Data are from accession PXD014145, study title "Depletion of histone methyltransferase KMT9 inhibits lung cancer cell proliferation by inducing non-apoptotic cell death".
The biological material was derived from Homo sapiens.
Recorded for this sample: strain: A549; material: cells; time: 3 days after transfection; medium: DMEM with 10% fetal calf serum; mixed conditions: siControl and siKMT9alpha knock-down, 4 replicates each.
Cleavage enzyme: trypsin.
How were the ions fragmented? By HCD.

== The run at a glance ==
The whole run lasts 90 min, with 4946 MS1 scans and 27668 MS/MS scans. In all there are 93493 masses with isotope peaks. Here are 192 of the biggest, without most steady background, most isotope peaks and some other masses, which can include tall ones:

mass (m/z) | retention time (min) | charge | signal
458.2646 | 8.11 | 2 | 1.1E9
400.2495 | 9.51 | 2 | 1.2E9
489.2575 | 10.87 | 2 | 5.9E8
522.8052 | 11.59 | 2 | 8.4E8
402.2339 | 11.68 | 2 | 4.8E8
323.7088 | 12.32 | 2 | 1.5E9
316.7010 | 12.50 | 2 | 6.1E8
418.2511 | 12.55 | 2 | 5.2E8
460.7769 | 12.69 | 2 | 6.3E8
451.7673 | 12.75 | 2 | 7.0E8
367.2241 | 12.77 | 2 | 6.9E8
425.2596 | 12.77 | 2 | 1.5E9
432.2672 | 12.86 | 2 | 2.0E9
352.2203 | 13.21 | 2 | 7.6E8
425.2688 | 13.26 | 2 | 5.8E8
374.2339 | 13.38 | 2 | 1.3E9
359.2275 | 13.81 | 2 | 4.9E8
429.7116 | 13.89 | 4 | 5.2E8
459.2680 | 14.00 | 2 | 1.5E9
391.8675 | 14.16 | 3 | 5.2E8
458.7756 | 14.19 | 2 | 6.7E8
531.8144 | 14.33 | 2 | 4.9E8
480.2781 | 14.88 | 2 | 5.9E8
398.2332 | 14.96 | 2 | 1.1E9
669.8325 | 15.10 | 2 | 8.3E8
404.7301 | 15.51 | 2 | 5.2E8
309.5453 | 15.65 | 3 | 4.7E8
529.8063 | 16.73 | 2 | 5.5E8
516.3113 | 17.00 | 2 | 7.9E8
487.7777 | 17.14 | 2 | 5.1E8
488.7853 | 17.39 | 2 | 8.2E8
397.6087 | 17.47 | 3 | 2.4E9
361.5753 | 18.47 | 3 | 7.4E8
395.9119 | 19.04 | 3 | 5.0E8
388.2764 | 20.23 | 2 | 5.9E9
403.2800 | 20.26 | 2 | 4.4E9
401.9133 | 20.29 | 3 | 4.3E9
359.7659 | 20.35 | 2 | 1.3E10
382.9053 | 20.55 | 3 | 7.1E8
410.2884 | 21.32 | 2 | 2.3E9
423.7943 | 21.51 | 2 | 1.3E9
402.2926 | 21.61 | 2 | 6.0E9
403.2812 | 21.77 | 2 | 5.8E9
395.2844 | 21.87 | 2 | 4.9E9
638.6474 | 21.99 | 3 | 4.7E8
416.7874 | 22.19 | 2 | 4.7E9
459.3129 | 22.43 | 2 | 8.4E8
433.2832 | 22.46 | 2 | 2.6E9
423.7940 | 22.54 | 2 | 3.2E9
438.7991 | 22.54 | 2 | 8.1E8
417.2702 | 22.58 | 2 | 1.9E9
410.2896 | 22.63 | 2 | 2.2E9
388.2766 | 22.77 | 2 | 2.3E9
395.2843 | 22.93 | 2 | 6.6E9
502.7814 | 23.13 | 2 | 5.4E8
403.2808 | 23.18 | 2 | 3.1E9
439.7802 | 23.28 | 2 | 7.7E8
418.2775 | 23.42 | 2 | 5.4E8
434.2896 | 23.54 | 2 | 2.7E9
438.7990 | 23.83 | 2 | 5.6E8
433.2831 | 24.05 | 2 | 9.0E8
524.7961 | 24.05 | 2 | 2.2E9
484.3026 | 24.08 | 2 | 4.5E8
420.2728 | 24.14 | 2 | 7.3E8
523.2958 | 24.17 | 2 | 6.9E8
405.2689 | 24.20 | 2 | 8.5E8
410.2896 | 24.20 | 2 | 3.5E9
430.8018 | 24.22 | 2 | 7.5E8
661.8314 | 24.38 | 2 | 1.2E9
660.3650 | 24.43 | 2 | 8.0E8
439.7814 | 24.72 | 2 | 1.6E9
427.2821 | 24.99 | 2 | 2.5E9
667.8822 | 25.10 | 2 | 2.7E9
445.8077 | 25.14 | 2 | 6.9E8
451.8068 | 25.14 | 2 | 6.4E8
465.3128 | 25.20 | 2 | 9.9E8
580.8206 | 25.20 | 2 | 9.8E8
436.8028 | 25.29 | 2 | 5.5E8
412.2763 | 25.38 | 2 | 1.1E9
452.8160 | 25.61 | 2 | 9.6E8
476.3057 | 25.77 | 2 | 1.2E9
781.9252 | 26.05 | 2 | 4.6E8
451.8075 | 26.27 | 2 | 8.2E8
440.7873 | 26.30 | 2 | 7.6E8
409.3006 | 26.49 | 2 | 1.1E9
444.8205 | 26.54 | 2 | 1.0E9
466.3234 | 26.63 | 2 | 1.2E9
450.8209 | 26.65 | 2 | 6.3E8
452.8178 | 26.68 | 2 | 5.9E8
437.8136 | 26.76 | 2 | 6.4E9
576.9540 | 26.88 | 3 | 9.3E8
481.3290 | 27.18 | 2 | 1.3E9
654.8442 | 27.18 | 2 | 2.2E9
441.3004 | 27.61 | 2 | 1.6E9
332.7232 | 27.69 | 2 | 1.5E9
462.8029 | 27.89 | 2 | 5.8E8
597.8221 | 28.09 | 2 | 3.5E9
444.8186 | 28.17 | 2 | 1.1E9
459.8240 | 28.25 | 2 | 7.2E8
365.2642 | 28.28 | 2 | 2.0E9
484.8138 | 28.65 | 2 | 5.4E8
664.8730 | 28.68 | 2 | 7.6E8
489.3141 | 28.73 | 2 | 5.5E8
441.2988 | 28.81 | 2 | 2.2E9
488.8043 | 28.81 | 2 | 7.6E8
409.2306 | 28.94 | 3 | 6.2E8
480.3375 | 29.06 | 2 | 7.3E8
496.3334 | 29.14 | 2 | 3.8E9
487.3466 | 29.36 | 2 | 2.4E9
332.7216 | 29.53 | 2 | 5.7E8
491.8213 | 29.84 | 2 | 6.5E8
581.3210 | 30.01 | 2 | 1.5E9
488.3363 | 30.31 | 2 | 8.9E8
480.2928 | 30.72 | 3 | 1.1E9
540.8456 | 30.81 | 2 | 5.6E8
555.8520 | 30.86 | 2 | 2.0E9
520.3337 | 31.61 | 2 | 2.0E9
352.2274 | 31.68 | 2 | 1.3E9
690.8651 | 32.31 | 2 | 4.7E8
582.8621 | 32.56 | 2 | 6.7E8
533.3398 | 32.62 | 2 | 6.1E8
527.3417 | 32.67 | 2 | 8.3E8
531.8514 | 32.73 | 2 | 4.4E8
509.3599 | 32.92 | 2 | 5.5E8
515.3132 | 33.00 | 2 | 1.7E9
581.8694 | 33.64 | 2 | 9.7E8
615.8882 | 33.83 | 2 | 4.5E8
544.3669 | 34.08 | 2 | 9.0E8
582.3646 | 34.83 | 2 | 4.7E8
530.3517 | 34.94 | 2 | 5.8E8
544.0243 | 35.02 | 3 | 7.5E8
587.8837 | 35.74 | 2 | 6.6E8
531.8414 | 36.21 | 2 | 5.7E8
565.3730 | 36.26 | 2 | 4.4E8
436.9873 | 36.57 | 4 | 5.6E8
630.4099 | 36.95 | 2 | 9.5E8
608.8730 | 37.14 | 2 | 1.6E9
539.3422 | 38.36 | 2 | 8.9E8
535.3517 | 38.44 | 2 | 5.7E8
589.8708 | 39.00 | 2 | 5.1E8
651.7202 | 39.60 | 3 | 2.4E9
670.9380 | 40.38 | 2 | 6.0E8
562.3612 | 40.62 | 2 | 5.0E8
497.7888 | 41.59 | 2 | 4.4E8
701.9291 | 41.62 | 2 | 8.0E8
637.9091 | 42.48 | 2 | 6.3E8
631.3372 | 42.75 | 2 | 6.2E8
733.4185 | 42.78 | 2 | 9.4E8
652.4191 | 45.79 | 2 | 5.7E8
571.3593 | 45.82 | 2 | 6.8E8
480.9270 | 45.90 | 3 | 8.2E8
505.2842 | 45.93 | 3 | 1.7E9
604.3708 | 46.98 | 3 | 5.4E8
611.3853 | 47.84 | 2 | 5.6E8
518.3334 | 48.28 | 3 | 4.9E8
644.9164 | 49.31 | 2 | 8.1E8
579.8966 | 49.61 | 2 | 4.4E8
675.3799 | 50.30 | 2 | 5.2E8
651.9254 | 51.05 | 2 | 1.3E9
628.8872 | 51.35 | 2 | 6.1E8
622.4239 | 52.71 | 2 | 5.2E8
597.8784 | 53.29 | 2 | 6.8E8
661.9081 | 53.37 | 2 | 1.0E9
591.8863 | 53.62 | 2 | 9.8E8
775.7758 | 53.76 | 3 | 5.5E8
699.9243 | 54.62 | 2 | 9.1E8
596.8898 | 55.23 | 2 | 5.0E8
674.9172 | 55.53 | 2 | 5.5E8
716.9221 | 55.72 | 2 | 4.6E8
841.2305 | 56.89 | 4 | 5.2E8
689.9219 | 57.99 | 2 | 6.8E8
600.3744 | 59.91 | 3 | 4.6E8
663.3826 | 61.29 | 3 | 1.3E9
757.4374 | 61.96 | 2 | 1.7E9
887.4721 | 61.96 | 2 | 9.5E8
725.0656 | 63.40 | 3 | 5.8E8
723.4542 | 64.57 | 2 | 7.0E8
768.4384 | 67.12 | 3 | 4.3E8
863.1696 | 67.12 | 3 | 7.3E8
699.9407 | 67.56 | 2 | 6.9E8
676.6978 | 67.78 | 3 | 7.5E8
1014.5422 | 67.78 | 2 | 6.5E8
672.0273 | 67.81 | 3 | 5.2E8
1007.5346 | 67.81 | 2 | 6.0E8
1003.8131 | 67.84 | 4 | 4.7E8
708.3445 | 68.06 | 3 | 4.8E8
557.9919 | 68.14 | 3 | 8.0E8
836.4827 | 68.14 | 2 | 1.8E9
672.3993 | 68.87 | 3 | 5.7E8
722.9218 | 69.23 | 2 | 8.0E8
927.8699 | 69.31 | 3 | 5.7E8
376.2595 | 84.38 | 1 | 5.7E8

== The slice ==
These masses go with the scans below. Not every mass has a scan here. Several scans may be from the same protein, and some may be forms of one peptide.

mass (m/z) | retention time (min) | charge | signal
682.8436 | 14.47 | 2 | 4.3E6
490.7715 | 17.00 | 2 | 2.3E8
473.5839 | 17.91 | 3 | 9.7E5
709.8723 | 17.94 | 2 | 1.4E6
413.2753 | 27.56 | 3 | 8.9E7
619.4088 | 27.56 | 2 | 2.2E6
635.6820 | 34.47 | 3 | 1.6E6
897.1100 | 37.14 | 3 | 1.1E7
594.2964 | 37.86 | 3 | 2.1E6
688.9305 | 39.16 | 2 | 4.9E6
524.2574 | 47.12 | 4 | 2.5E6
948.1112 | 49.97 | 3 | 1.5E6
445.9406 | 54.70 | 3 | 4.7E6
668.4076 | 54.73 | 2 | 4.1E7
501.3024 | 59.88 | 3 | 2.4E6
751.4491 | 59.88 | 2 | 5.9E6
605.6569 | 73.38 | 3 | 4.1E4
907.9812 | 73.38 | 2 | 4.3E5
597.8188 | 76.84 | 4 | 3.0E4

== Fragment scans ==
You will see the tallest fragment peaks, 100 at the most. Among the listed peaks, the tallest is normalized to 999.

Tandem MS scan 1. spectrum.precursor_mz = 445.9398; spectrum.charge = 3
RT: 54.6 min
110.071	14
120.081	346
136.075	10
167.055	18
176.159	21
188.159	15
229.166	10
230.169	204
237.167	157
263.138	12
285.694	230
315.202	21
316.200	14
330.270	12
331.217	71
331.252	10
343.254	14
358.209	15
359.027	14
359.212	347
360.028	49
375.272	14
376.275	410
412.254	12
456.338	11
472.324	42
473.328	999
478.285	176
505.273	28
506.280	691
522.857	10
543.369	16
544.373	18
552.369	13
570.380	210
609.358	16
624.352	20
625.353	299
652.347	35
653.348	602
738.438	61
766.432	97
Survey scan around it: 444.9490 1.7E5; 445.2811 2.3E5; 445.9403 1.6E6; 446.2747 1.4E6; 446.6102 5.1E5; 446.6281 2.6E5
Candidates:
  [TMT6plex]-EFFLPPK[TMT6plex] [0.99]
Source protein: Myoferlin (MYOF, Q9NZM1)
Ion assignments:
imm. F: 120.081
cleaved tag: 230.169
y2++: 237.167
y3++: 285.694
a1: 331.217
internal-FLP: 358.209
b1: 359.212
y1: 376.275
y2: 473.328
a2: 478.285
b2: 506.280
y3-H2O: 552.369
y3: 570.380
a3: 625.353
b3: 653.348
a4: 738.438
b4: 766.432

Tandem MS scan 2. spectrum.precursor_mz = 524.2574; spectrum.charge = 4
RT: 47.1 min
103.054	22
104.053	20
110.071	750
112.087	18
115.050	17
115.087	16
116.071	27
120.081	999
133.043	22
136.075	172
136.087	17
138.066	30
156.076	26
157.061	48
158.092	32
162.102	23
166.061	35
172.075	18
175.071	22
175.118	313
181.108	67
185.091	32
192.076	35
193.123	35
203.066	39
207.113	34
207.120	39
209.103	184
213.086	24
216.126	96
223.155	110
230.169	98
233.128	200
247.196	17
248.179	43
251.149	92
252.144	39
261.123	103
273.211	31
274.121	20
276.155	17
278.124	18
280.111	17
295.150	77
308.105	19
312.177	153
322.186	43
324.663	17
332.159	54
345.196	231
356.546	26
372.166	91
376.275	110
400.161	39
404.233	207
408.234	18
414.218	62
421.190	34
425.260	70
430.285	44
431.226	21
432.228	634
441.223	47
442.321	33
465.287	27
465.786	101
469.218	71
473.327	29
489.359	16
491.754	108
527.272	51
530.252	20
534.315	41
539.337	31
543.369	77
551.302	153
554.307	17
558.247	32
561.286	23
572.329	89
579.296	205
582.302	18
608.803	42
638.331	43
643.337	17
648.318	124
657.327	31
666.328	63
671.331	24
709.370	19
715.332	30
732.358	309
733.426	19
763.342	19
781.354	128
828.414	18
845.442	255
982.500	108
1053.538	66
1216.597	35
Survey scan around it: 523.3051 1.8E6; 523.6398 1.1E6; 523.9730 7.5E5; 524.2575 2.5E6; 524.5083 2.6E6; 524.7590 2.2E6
Candidates:
  [TMT6plex]-DSFSDPYAHIC[Carbamidomethyl]FLHR [0.99]
Source protein: Myoferlin (MYOF, Q9NZM1)
Ion assignments:
imm. H: 110.071
imm. R-NH3: 112.087
imm. F: 120.081
imm. C(cam): 133.043
imm. Y: 136.075
y1-NH3: 158.092
internal-SD-CO: 175.071
y1: 175.118
internal-AH-CO: 181.108
internal-DP-CO: 185.091
internal-SD: 203.066
internal-AH: 209.103
internal-DP: 213.086
internal-HI-CO: 223.155
cleaved tag: 230.169
internal-PY-CO: 233.128
internal-HI: 251.149
internal-PY: 261.123
internal-IC[Carbamidomethyl]: 274.121
internal-C[Carbamidomethyl]F-CO: 280.111
y2-NH3: 295.150
internal-C[Carbamidomethyl]F: 308.105
y2: 312.177
internal-AHI: 322.186
internal-PYA: 332.159
b1: 345.196
internal-YAH: 372.166
a2: 404.233
y3-NH3: 408.234
b2-H2O: 414.218
internal-IC[Carbamidomethyl]F: 421.190
y3: 425.260
b2: 432.228
internal-PYAH: 469.218
y7++: 491.754
y8++: 527.272
a3: 551.302
internal-HIC[Carbamidomethyl]F: 558.247
b3-H2O: 561.286
y4: 572.329
b3: 579.296
internal-PYAHI: 582.302
y9++: 608.803
a4: 638.331
b4-H2O: 648.318
y10++: 657.327
b4: 666.328
y5-NH3: 715.332
y5: 732.358
b5-H2O: 763.342
b5: 781.354
y6-NH3: 828.414
y6: 845.442
y7: 982.500
y8: 1053.538
y9: 1216.597

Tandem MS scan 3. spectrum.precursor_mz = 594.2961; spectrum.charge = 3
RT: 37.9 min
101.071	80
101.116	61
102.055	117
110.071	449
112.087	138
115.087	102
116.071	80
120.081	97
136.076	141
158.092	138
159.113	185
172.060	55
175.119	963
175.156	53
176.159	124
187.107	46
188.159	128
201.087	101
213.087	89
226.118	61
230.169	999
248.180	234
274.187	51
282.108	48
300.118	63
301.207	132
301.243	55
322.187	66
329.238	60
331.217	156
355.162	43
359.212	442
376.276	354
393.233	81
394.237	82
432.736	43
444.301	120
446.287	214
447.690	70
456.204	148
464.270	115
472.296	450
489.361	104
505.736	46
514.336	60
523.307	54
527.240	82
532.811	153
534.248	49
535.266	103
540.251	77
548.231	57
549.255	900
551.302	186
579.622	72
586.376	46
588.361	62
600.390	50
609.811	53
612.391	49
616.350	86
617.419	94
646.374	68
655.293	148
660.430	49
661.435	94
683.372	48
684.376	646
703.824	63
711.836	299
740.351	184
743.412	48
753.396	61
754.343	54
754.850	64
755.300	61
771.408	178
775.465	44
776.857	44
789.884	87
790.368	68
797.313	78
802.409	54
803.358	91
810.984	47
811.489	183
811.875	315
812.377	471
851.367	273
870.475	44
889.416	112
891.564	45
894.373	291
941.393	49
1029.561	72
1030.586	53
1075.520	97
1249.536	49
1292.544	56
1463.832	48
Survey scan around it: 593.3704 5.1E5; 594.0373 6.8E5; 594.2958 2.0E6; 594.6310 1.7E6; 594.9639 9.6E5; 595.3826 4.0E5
Candidates:
  [TMT6plex]-ELPDSVPQEC[Carbamidomethyl]TVR with a sodium ion in place of a proton (+21.982 Da); the site is not settled [0.90]
Source protein: Myoferlin (MYOF, Q9NZM1)
Ion assignments:
imm. Q: 101.071
imm. E: 102.055
imm. R-NH3: 112.087
y1-NH3: 158.092
y1: 175.119
cleaved tag: 230.169
y2: 274.187
internal-PDS-H2O: 282.108
internal-PDS: 300.118
a1: 331.217
b1: 359.212
a2: 444.301
y7-NH3++: 447.690
y7++: 456.204
b2: 472.296
y8++: 505.736
y4: 535.266
y9-H2O++: 540.251
y9++: 549.255
y11++: 655.293
b4: 684.376
y12++: 711.836
a5: 743.412
b5-H2O: 753.396
b5: 771.408
y6-NH3: 797.313
b6: 870.475
y7-NH3: 894.373
y11-NH3: 1292.544

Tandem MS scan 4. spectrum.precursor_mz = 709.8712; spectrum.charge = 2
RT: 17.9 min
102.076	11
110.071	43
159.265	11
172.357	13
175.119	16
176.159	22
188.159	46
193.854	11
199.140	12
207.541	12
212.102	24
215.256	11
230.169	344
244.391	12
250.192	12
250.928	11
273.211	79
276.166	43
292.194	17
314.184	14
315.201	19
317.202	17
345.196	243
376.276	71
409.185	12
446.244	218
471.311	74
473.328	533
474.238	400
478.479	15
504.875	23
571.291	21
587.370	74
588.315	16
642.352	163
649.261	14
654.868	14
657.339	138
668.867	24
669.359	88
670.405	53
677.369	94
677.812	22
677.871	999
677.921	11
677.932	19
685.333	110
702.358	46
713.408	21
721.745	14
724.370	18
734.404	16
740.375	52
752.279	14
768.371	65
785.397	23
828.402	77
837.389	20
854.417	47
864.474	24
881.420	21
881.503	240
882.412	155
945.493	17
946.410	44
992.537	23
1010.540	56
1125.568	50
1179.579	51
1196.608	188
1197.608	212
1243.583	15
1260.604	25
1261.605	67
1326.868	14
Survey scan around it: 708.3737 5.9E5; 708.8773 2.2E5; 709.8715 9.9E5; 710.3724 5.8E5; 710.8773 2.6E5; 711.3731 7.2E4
Candidates:
  [TMT6plex]-DEPNM[Oxidation]NPK[TMT6plex] [0.99]
Source protein: Myoferlin (MYOF, Q9NZM1) (or a close relative)
Ion assignments:
cleaved tag: 230.169
a1: 317.202
b1: 345.196
y1: 376.276
a2: 446.244
y2: 473.328
b2: 474.238
b3: 571.291
y3: 587.370
a4: 657.339
y4-CH4SO: 670.405
precursor-CH4SO++: 677.871
b4: 685.333
y4: 734.404
b5-CH4SO: 768.371
y6-CH4SO: 881.503
b6-CH4SO: 882.412
y6: 945.493
b6: 946.410
y7-CH4SO: 1010.540

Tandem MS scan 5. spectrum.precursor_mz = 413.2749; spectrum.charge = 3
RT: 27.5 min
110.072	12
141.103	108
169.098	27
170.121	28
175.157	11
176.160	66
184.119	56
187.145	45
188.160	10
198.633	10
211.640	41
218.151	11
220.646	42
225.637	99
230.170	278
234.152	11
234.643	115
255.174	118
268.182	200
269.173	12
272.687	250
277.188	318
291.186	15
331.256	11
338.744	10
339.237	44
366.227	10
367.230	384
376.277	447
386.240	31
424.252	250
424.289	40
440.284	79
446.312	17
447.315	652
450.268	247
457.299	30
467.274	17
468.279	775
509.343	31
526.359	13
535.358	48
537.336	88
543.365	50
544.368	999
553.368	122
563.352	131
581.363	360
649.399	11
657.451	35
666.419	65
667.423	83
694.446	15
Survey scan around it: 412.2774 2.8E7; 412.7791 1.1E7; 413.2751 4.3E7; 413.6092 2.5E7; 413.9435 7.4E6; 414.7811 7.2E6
Candidates:
  [TMT6plex]-HTIIPAK[TMT6plex] [0.99]
Source protein: Myoferlin (MYOF, Q9NZM1)
Ion assignments:
imm. H: 110.072
internal-PA-CO: 141.103
internal-PA: 169.098
b1++: 184.119
b2-H2O++: 225.637
cleaved tag: 230.170
b2++: 234.643
y3++: 272.687
b3++: 291.186
a1: 339.237
b1: 367.230
y1: 376.277
a2: 440.284
y2: 447.315
b2-H2O: 450.268
b2: 468.279
y3-H2O: 526.359
y3: 544.368
a3: 553.368
b3-H2O: 563.352
b3: 581.363
y4: 657.451
b4: 694.446

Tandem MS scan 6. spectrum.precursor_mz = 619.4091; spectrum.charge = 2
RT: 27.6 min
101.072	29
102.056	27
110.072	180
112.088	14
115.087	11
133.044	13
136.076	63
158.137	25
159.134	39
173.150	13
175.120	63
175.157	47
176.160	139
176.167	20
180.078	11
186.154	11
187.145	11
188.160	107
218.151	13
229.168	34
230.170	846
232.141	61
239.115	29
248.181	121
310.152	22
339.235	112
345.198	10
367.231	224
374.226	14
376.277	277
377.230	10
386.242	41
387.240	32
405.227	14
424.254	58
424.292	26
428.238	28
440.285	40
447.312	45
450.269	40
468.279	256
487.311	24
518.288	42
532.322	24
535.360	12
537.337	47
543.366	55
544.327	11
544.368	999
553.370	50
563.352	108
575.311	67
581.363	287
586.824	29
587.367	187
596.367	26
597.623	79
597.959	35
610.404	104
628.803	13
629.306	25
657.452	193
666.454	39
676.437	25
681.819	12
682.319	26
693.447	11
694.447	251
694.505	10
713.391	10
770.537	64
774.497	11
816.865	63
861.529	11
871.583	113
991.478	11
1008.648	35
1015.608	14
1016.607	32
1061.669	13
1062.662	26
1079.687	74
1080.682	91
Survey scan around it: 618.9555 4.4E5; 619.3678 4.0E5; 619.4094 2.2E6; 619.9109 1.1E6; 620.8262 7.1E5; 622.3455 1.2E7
Same neutral mass as scan 5, in a different charge state and at about the same time. Shared peaks include scan 5's b1, b2, b3, b4, y1, y2, y3 and y4.
Candidates:
  [TMT6plex]-HTIIPAK[TMT6plex] [0.90]
Source protein: Myoferlin (MYOF, Q9NZM1)
Ion assignments:
imm. H: 110.072
cleaved tag: 230.170
a1: 339.235
b1: 367.231
y1: 376.277
a2: 440.285
y2: 447.312
b2-H2O: 450.269
b2: 468.279
y3: 544.368
a3: 553.370
b3-H2O: 563.352
b3: 581.363
precursor-H2O++: 610.404
y4: 657.452
a4: 666.454
b4-H2O: 676.437
b4: 694.447
y5: 770.537
y6: 871.583

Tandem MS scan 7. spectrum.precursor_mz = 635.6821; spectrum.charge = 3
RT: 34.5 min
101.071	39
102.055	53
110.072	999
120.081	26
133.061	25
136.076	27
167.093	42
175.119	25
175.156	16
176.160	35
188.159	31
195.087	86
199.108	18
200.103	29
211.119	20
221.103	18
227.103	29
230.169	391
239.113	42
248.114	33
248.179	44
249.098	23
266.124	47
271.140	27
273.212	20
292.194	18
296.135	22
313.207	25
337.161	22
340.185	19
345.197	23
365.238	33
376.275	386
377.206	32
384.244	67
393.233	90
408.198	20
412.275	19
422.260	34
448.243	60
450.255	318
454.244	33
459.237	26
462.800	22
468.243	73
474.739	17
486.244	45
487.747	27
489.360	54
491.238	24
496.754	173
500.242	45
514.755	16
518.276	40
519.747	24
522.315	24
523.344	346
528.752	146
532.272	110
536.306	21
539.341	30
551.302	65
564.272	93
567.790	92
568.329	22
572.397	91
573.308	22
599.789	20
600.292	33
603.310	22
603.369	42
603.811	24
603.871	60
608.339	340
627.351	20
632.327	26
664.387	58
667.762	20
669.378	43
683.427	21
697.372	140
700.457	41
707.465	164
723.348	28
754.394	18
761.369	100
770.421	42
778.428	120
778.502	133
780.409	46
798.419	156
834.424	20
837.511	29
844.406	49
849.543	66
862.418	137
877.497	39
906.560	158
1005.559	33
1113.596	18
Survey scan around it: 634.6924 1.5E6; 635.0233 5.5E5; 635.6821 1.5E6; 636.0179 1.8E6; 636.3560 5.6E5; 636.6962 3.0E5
Candidates:
  [TMT6plex]-M[Oxidation]APSETHGAAAIFK[TMT6plex] [0.99]
Source protein: Myoferlin (MYOF, Q9NZM1)
Ion assignments:
imm. E: 102.055
imm. H: 110.072
imm. F: 120.081
internal-HG-CO: 167.093
internal-HG: 195.087
internal-GAA: 200.103
internal-TH-CO: 211.119
internal-TH-H2O: 221.103
cleaved tag: 230.169
internal-TH: 239.113
internal-HGA: 266.124
internal-GAAA: 271.140
internal-THG: 296.135
internal-HGAA: 337.161
y1: 376.275
b1: 377.206
b2-CH4SO: 384.244
b2: 448.243
b7-H2O++: 491.238
b7++: 500.242
b8-H2O++: 519.747
y8++: 522.315
y2: 523.344
b8++: 528.752
b9++: 564.272
b4-CH4SO: 568.329
b10++: 599.789
b4: 632.327
b5-CH4SO: 697.372
y4: 707.465
b5: 761.369
y5: 778.502
b6-CH4SO: 798.419
a6: 834.424
b6-H2O: 844.406
y6: 849.543
b6: 862.418
y7: 906.560

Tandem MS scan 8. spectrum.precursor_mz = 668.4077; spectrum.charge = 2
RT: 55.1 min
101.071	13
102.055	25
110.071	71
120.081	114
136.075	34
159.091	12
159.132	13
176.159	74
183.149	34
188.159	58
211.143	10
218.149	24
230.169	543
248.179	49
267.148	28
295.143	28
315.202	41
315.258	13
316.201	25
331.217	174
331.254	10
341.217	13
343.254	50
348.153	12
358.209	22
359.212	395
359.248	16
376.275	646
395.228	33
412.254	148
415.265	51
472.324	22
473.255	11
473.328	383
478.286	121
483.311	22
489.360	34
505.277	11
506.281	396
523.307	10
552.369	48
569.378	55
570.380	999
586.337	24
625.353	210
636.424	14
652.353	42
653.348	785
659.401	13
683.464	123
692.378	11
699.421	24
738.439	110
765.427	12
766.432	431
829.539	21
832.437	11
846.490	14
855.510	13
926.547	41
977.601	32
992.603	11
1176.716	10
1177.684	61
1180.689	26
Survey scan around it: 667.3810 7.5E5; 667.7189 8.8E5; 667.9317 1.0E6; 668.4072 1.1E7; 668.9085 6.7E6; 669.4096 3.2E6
The same neutral mass as scan 1, in a different charge state. Shared peaks include that scan's b1, b2, b3, b4, y1, y2 and y3.
Candidates:
  [TMT6plex]-EFFLPPK[TMT6plex] [0.99]
Source protein: Myoferlin (MYOF, Q9NZM1)
Ion assignments:
imm. E: 102.055
imm. F: 120.081
internal-LP-CO: 183.149
internal-LP: 211.143
cleaved tag: 230.169
internal-FF-CO: 267.148
internal-FF: 295.143
a1: 331.217
internal-FLP: 358.209
b1: 359.212
y1-NH3: 359.248
y1: 376.275
y2: 473.328
a2: 478.286
internal-FFLP: 505.277
b2: 506.281
y3-H2O: 552.369
y3: 570.380
a3: 625.353
b3: 653.348
precursor-H2O++: 659.401
y4: 683.464
a4: 738.439
b4: 766.432
y6: 977.601

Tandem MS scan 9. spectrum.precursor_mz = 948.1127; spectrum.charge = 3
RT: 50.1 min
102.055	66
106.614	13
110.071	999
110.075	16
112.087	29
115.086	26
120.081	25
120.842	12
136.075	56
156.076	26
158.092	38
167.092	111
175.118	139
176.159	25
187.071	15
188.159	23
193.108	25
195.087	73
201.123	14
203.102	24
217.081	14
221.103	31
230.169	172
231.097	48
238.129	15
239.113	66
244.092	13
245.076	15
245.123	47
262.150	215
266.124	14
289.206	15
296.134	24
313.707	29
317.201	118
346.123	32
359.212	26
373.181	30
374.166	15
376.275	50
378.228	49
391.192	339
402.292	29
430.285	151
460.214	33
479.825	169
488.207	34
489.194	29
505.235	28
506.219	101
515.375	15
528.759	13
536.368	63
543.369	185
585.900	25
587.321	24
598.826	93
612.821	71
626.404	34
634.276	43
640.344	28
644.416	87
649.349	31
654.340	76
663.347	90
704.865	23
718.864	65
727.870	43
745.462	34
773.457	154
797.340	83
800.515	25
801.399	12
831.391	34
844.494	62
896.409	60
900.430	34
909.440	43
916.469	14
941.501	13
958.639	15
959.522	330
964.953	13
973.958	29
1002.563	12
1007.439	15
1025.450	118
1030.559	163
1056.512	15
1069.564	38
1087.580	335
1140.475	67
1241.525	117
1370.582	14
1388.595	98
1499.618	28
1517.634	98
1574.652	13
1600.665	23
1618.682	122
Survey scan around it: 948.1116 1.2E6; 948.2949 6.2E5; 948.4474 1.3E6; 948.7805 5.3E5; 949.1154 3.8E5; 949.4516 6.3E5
Candidates:
  [TMT6plex]-SLLTEADAGHTEFTDEVYQN[Deamidated]ESR [0.98]
Source protein: Myoferlin (MYOF, Q9NZM1)
Ion assignments:
imm. E: 102.055
imm. H: 110.071
imm. R-NH3: 112.087
imm. F: 120.081
imm. Y: 136.075
y1-NH3: 158.092
internal-GH-CO: 167.092
y1: 175.118
internal-AD: 187.071
internal-GH: 195.087
internal-TE-CO: 203.102
internal-TD: 217.081
internal-HT-H2O: 221.103
cleaved tag: 230.169
internal-TE: 231.097
internal-HT: 239.113
internal-QN[Deamidated]: 244.092
internal-DE: 245.076
y2-NH3: 245.123
y2: 262.150
internal-AGH: 266.124
a1: 289.206
internal-GHT: 296.134
b1: 317.201
internal-TDE: 346.123
y3-H2O: 373.181
y3-NH3: 374.166
y3: 391.192
a2: 402.292
b2: 430.285
y4-H2O: 488.207
y4-NH3: 489.194
y4: 506.219
a3: 515.375
b3: 543.369
b10++: 612.821
b4-H2O: 626.404
y5: 634.276
b4: 644.416
b11-H2O++: 654.340
b11++: 663.347
b12-H2O++: 718.864
b12++: 727.870
a5: 745.462
b5: 773.457
y6: 797.340
b13++: 801.399
b6: 844.494
y7: 896.409
b15-H2O++: 900.430
b15++: 909.440
b7: 959.522
b16-H2O++: 964.953
b16++: 973.958
a8: 1002.563
y8-H2O: 1007.439
y8: 1025.450
b8: 1030.559
b9-H2O: 1069.564
b9: 1087.580
y9: 1140.475
y10: 1241.525
y11-H2O: 1370.582
y11: 1388.595
y12-H2O: 1499.618
y12: 1517.634
y13-H2O: 1600.665
y13: 1618.682

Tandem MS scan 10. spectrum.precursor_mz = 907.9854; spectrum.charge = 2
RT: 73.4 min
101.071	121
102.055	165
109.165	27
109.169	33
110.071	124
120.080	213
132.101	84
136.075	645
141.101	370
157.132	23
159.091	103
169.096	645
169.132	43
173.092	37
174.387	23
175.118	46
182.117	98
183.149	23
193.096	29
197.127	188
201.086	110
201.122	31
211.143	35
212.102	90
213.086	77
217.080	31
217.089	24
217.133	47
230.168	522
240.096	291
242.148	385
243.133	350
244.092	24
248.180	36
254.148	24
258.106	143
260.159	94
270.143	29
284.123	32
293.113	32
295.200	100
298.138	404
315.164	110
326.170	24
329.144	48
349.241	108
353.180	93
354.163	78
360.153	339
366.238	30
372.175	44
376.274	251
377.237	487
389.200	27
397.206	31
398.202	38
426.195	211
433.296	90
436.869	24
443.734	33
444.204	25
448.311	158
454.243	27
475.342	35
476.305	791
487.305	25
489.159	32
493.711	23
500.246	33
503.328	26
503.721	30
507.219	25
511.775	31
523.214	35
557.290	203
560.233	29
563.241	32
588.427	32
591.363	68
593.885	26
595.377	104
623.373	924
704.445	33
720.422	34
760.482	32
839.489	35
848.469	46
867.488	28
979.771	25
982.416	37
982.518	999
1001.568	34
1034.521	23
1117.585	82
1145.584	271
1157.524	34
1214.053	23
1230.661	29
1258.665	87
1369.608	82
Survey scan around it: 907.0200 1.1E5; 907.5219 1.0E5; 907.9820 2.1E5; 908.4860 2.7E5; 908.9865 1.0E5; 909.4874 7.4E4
Candidates:
  [TMT6plex]-FVFPFDYLPAEQL [0.99]
Source protein: Myoferlin (MYOF, Q9NZM1)
Ion assignments:
imm. Q: 101.071
imm. E: 102.055
imm. F: 120.080
y1: 132.101
imm. Y: 136.075
internal-PA-CO: 141.101
internal-PA: 169.096
internal-AE-CO: 173.092
internal-LP-CO: 183.149
internal-AE: 201.086
internal-LP: 211.143
cleaved tag: 230.168
internal-EQ-H2O: 240.096
y2-H2O: 242.148
y2-NH3: 243.133
internal-EQ: 258.106
y2: 260.159
internal-PAE: 298.138
internal-AEQ: 329.144
a1: 349.241
internal-PFD: 360.153
y3-NH3: 372.175
b1: 377.237
y3: 389.200
internal-PAEQ: 426.195
a2: 448.311
b2: 476.305
internal-FPFD: 507.219
internal-PFDY: 523.214
y5: 557.290
a3: 595.377
b3: 623.373
b4: 720.422
b5: 867.488
b6: 982.518
a7: 1117.585
b7: 1145.584
b8: 1258.665

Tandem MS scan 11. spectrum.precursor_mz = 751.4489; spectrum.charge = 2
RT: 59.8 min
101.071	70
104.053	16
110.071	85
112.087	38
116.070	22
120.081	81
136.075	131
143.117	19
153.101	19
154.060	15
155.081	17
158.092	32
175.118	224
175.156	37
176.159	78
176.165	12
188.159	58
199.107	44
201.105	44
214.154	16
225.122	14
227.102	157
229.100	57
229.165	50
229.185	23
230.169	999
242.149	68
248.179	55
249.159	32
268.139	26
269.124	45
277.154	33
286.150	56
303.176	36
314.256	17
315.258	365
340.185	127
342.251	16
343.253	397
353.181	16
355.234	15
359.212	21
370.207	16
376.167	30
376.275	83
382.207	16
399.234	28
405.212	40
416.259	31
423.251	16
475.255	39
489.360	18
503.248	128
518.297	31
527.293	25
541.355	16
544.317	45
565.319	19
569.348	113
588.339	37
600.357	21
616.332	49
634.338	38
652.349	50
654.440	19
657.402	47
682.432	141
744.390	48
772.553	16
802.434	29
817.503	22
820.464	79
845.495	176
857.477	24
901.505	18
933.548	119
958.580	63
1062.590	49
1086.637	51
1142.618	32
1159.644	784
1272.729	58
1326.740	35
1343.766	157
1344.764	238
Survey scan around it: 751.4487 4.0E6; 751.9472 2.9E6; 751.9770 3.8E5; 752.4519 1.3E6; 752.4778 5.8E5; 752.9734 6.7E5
Candidates:
  [TMT6plex]-LPEIYIQLQR [0.99]
Source protein: EH domain-containing protein 4 (EHD4, Q9H223)
Ion assignments:
imm. Q: 101.071
imm. R-NH3: 112.087
imm. Y: 136.075
y1-NH3: 158.092
y1: 175.118
internal-PE-CO: 199.107
internal-IQ-CO: 214.154
internal-PE: 227.102
cleaved tag: 230.169
internal-IQ: 242.149
internal-IY-CO: 249.159
internal-IY: 277.154
y2-NH3: 286.150
y2: 303.176
a1: 315.258
internal-PEI: 340.185
b1: 343.253
internal-IQL: 355.234
internal-QLQ: 370.207
y3-NH3: 399.234
internal-YIQ: 405.212
y3: 416.259
internal-PEIY: 503.248
internal-IYIQ: 518.297
y4-NH3: 527.293
a3: 541.355
y4: 544.317
b3: 569.348
internal-PEIYI: 616.332
a4: 654.440
y5: 657.402
b4: 682.432
internal-PEIYIQ: 744.390
a5: 817.503
y6: 820.464
b5: 845.495
y7: 933.548
b6: 958.580
y8: 1062.590
b7: 1086.637
y9-NH3: 1142.618
y9: 1159.644

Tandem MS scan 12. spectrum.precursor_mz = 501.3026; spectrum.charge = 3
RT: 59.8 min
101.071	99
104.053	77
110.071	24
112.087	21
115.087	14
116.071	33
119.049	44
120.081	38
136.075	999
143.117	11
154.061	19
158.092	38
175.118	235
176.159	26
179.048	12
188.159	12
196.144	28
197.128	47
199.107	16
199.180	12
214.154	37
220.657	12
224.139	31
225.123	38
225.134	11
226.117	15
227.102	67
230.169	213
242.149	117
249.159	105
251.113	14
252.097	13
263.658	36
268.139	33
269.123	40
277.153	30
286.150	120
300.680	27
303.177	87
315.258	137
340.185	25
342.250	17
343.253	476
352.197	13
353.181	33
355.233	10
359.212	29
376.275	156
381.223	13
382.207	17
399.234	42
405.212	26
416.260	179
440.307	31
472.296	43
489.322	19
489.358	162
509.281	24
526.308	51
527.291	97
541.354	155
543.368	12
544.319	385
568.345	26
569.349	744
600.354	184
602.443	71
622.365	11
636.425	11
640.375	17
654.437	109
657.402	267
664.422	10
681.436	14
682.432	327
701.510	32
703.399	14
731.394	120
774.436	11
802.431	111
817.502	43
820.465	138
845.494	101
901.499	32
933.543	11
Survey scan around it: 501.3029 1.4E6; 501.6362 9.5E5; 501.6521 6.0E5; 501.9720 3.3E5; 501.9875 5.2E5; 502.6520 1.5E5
The same neutral mass as scan 11, at another charge and at about the same time. The peaks in common include that scan's b5, y1, y2, y3, y4, y5, y6 and y7.
Candidates:
  [TMT6plex]-LPEIYIQLQR [0.99]
Source protein: EH domain-containing protein 4 (EHD4, Q9H223)
Ion assignments:
imm. Q: 101.071
imm. R-NH3: 112.087
imm. Y: 136.075
y1-NH3: 158.092
y1: 175.118
internal-PE-CO: 199.107
internal-IQ-CO: 214.154
internal-PE: 227.102
cleaved tag: 230.169
internal-IQ: 242.149
internal-IY-CO: 249.159
internal-IY: 277.153
y2-NH3: 286.150
y2: 303.177
a1: 315.258
internal-PEI: 340.185
b1: 343.253
internal-IQL: 355.233
y3-NH3: 399.234
internal-YIQ: 405.212
y3: 416.260
b2: 440.307
y4-H2O: 526.308
y4-NH3: 527.291
a3: 541.354
y4: 544.319
b3: 569.349
y5-NH3: 640.375
a4: 654.437
y5: 657.402
b4-H2O: 664.422
b4: 682.432
a5: 817.502
y6: 820.465
b5: 845.494
y7: 933.543
Further peaks fit a co-eluting peptide: [TMT6plex]-EIQMAVLLK[TMT6plex], 3+, precursor 501.65. Ions: y1 376.275, b2 472.296, y2 489.358, b3 600.354, y3 602.443, y4 701.510, b4 731.394, b5 802.431, b6 901.499

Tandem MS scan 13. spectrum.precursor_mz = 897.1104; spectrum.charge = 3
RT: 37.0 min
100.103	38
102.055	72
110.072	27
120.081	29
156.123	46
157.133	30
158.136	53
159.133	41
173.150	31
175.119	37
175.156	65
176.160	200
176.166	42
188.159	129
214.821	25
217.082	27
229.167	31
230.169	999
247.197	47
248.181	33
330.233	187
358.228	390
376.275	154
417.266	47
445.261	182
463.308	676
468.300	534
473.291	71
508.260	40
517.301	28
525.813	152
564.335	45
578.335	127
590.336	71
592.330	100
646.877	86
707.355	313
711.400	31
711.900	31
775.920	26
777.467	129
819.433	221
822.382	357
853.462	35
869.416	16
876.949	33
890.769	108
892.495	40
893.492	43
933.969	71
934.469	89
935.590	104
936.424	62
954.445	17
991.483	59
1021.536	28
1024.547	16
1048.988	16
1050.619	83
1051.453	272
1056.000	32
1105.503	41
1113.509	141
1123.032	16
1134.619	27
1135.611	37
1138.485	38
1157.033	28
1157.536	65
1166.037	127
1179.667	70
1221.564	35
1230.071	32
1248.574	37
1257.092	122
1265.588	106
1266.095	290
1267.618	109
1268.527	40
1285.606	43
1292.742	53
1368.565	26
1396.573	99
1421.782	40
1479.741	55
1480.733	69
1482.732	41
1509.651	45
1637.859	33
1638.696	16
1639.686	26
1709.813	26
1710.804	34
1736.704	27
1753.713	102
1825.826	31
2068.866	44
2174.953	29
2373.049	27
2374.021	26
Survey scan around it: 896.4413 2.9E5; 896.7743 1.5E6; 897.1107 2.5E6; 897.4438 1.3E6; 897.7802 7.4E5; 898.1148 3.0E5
Candidates:
  [TMT6plex]-QSFDDNDSEELEDK[TMT6plex]DSK[TMT6plex] as its M+1 isotope [0.99]
Source protein: Eukaryotic translation initiation factor 5B (EIF5B, O60841)
Ion assignments:
imm. E: 102.055
imm. F: 120.081
internal-SE: 217.082
cleaved tag: 230.169
a1: 330.233
b1: 358.228
y1: 376.275
a2: 417.266
b2: 445.261
y2: 463.308
y4++: 468.300
internal-DK[TMT6plex]: 473.291
y5-NH3++: 517.301
y5++: 525.813
a3: 564.335
y3: 578.335
y6++: 590.336
b3: 592.330
y7++: 646.877
b4: 707.355
y8++: 711.400
y8++ isotope: 711.900
y9++: 775.920
y10++: 819.433
b5: 822.382
y11++: 876.949
precursor-H2O+++: 890.769
y12++: 933.969
y12++ isotope: 934.469
y4: 935.590
b6: 936.424
y13++: 991.483
y14++: 1048.988
y5: 1050.619
b7: 1051.453
b14++: 1056.000
b15++: 1113.509
b8: 1138.485
b16++: 1157.033
y16-NH3++: 1157.536
y16++: 1166.037
y6: 1179.667
y7: 1292.742
b10: 1396.573
y8: 1421.782
b11: 1509.651
y10: 1637.859
b12: 1638.696
b12 isotope: 1639.686
b13-NH3: 1736.704
b13: 1753.713

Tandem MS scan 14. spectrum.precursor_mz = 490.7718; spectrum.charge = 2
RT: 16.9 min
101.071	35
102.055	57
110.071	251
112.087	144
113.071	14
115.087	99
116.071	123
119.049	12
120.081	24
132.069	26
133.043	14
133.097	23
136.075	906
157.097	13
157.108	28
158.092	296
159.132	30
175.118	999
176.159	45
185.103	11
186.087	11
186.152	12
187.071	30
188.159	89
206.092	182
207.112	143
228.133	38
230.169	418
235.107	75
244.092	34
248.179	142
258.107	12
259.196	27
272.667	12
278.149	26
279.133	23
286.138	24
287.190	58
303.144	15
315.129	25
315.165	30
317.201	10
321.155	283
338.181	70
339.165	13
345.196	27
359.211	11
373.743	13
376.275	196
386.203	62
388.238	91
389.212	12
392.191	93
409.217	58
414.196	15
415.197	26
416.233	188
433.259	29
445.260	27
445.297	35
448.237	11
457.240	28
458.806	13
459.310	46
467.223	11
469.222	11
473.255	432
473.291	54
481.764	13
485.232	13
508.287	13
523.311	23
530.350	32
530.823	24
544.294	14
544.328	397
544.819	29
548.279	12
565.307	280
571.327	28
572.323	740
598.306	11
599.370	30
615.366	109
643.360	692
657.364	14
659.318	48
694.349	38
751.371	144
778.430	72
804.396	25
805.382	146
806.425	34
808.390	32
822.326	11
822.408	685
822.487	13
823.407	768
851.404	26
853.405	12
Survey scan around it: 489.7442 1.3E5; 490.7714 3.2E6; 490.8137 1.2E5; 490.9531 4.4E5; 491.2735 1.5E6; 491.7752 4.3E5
Candidates:
  [TMT6plex]-GEGVAYR [0.99]
Source protein: Myoferlin (MYOF, Q9NZM1) (or a close relative)
Ion assignments:
imm. E: 102.055
imm. R-NH3: 112.087
imm. Y: 136.075
internal-GV: 157.097
y1-H2O: 157.108
y1-NH3: 158.092
y1: 175.118
internal-EG: 187.071
internal-AY-CO: 207.112
internal-GVA: 228.133
cleaved tag: 230.169
internal-AY: 235.107
a1: 259.196
internal-EGV: 286.138
b1: 287.190
y2-NH3: 321.155
y2: 338.181
y6-NH3++: 339.165
a2: 388.238
y3-NH3: 392.191
y3: 409.217
b2: 416.233
a3: 445.260
b3: 473.255
precursor-H2O++: 481.764
y4: 508.287
a4: 544.328
y5-NH3: 548.279
y5: 565.307
b4: 572.323
a5: 615.366
b5: 643.360
y6: 694.349
a6: 778.430
b6: 806.425

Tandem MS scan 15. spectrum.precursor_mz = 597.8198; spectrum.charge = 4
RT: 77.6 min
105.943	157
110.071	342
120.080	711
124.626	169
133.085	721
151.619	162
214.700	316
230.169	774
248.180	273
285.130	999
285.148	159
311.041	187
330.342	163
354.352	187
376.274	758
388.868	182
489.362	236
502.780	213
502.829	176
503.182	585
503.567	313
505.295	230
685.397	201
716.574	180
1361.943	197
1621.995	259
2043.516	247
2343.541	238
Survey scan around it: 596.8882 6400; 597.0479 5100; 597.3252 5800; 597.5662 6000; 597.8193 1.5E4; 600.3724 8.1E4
Candidates: no peptide assigned

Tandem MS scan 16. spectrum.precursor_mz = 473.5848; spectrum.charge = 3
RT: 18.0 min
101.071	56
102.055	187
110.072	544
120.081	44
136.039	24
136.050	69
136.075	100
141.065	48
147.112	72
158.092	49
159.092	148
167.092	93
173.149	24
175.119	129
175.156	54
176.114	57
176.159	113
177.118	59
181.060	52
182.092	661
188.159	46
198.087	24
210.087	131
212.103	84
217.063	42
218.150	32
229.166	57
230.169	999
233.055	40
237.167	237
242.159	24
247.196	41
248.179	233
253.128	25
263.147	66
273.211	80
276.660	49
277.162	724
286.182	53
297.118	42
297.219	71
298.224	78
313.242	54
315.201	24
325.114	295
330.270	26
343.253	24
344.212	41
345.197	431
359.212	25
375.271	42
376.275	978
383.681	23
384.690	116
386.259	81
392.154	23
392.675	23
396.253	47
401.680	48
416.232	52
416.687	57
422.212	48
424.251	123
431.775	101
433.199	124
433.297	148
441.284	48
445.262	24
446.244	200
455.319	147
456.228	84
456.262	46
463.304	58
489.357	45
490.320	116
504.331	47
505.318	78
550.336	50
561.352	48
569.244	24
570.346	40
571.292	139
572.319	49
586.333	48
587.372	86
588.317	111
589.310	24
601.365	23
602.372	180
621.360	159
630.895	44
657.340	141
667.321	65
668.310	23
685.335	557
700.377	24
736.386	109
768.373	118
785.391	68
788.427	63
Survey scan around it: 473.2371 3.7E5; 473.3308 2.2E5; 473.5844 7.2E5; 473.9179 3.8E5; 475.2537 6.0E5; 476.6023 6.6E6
The same neutral mass as scan 4, in a different charge state and at about the same time. Shared peaks include scan 4's b1, b3, b4, y1 and y3.
Candidates:
  [TMT6plex]-DEPNM[Oxidation]NPK[TMT6plex] [0.98]
Source protein: Myoferlin (MYOF, Q9NZM1) (or a close relative)
Ion assignments:
imm. E: 102.055
cleaved tag: 230.169
y2++: 237.167
b1: 345.197
y1: 376.275
a2: 446.244
y2-H2O: 455.319
b2-H2O: 456.228
y3-NH3: 570.346
b3: 571.292
y3: 587.372
a4: 657.340
b4-H2O: 667.321
b4-NH3: 668.310
b4: 685.335
b5-CH4SO: 768.373

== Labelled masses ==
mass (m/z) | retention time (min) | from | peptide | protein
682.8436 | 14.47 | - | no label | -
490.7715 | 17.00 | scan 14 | [TMT6plex]-GEGVAYR | MYOF (or a close relative)
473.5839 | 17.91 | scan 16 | [TMT6plex]-DEPNM[Oxidation]NPK[TMT6plex] | MYOF (or a close relative)
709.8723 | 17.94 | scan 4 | [TMT6plex]-DEPNM[Oxidation]NPK[TMT6plex] | MYOF (or a close relative)
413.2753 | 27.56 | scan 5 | [TMT6plex]-HTIIPAK[TMT6plex] | MYOF
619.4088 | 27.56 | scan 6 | [TMT6plex]-HTIIPAK[TMT6plex] | MYOF
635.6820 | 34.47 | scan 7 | [TMT6plex]-M[Oxidation]APSETHGAAAIFK[TMT6plex] | MYOF
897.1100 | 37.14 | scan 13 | [TMT6plex]-QSFDDNDSEELEDK[TMT6plex]DSK[TMT6plex] as its M+1 isotope | EIF5B
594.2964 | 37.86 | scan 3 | [TMT6plex]-ELPDSVPQEC[Carbamidomethyl]TVR + a sodium ion in place of a proton (+21.982 Da) (site open) | MYOF
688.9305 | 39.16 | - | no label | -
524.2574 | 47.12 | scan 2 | [TMT6plex]-DSFSDPYAHIC[Carbamidomethyl]FLHR | MYOF
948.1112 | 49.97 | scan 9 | [TMT6plex]-SLLTEADAGHTEFTDEVYQN[Deamidated]ESR | MYOF
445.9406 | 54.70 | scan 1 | [TMT6plex]-EFFLPPK[TMT6plex] | MYOF
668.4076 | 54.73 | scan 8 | [TMT6plex]-EFFLPPK[TMT6plex] | MYOF
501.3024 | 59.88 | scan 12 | [TMT6plex]-LPEIYIQLQR | EHD4
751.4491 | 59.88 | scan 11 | [TMT6plex]-LPEIYIQLQR | EHD4
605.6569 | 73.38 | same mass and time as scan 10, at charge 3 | [TMT6plex]-FVFPFDYLPAEQL | MYOF
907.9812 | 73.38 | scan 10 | [TMT6plex]-FVFPFDYLPAEQL | MYOF
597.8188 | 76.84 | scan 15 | no label | -

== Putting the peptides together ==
- Scans 1, 2, 3, 4, 5, 6, 7, 8, 9, 10, 14 and 16: 9 peptides of Myoferlin (MYOF, Q9NZM1). These scans cover residues 528-534, 897-903, 918-940, 1080-1093, 1157-1171, 1544-1556, 1848-1860, 1908-1914 and 1988-1995 of its 2061 residues. 2 of the peptides could also come from a close relative.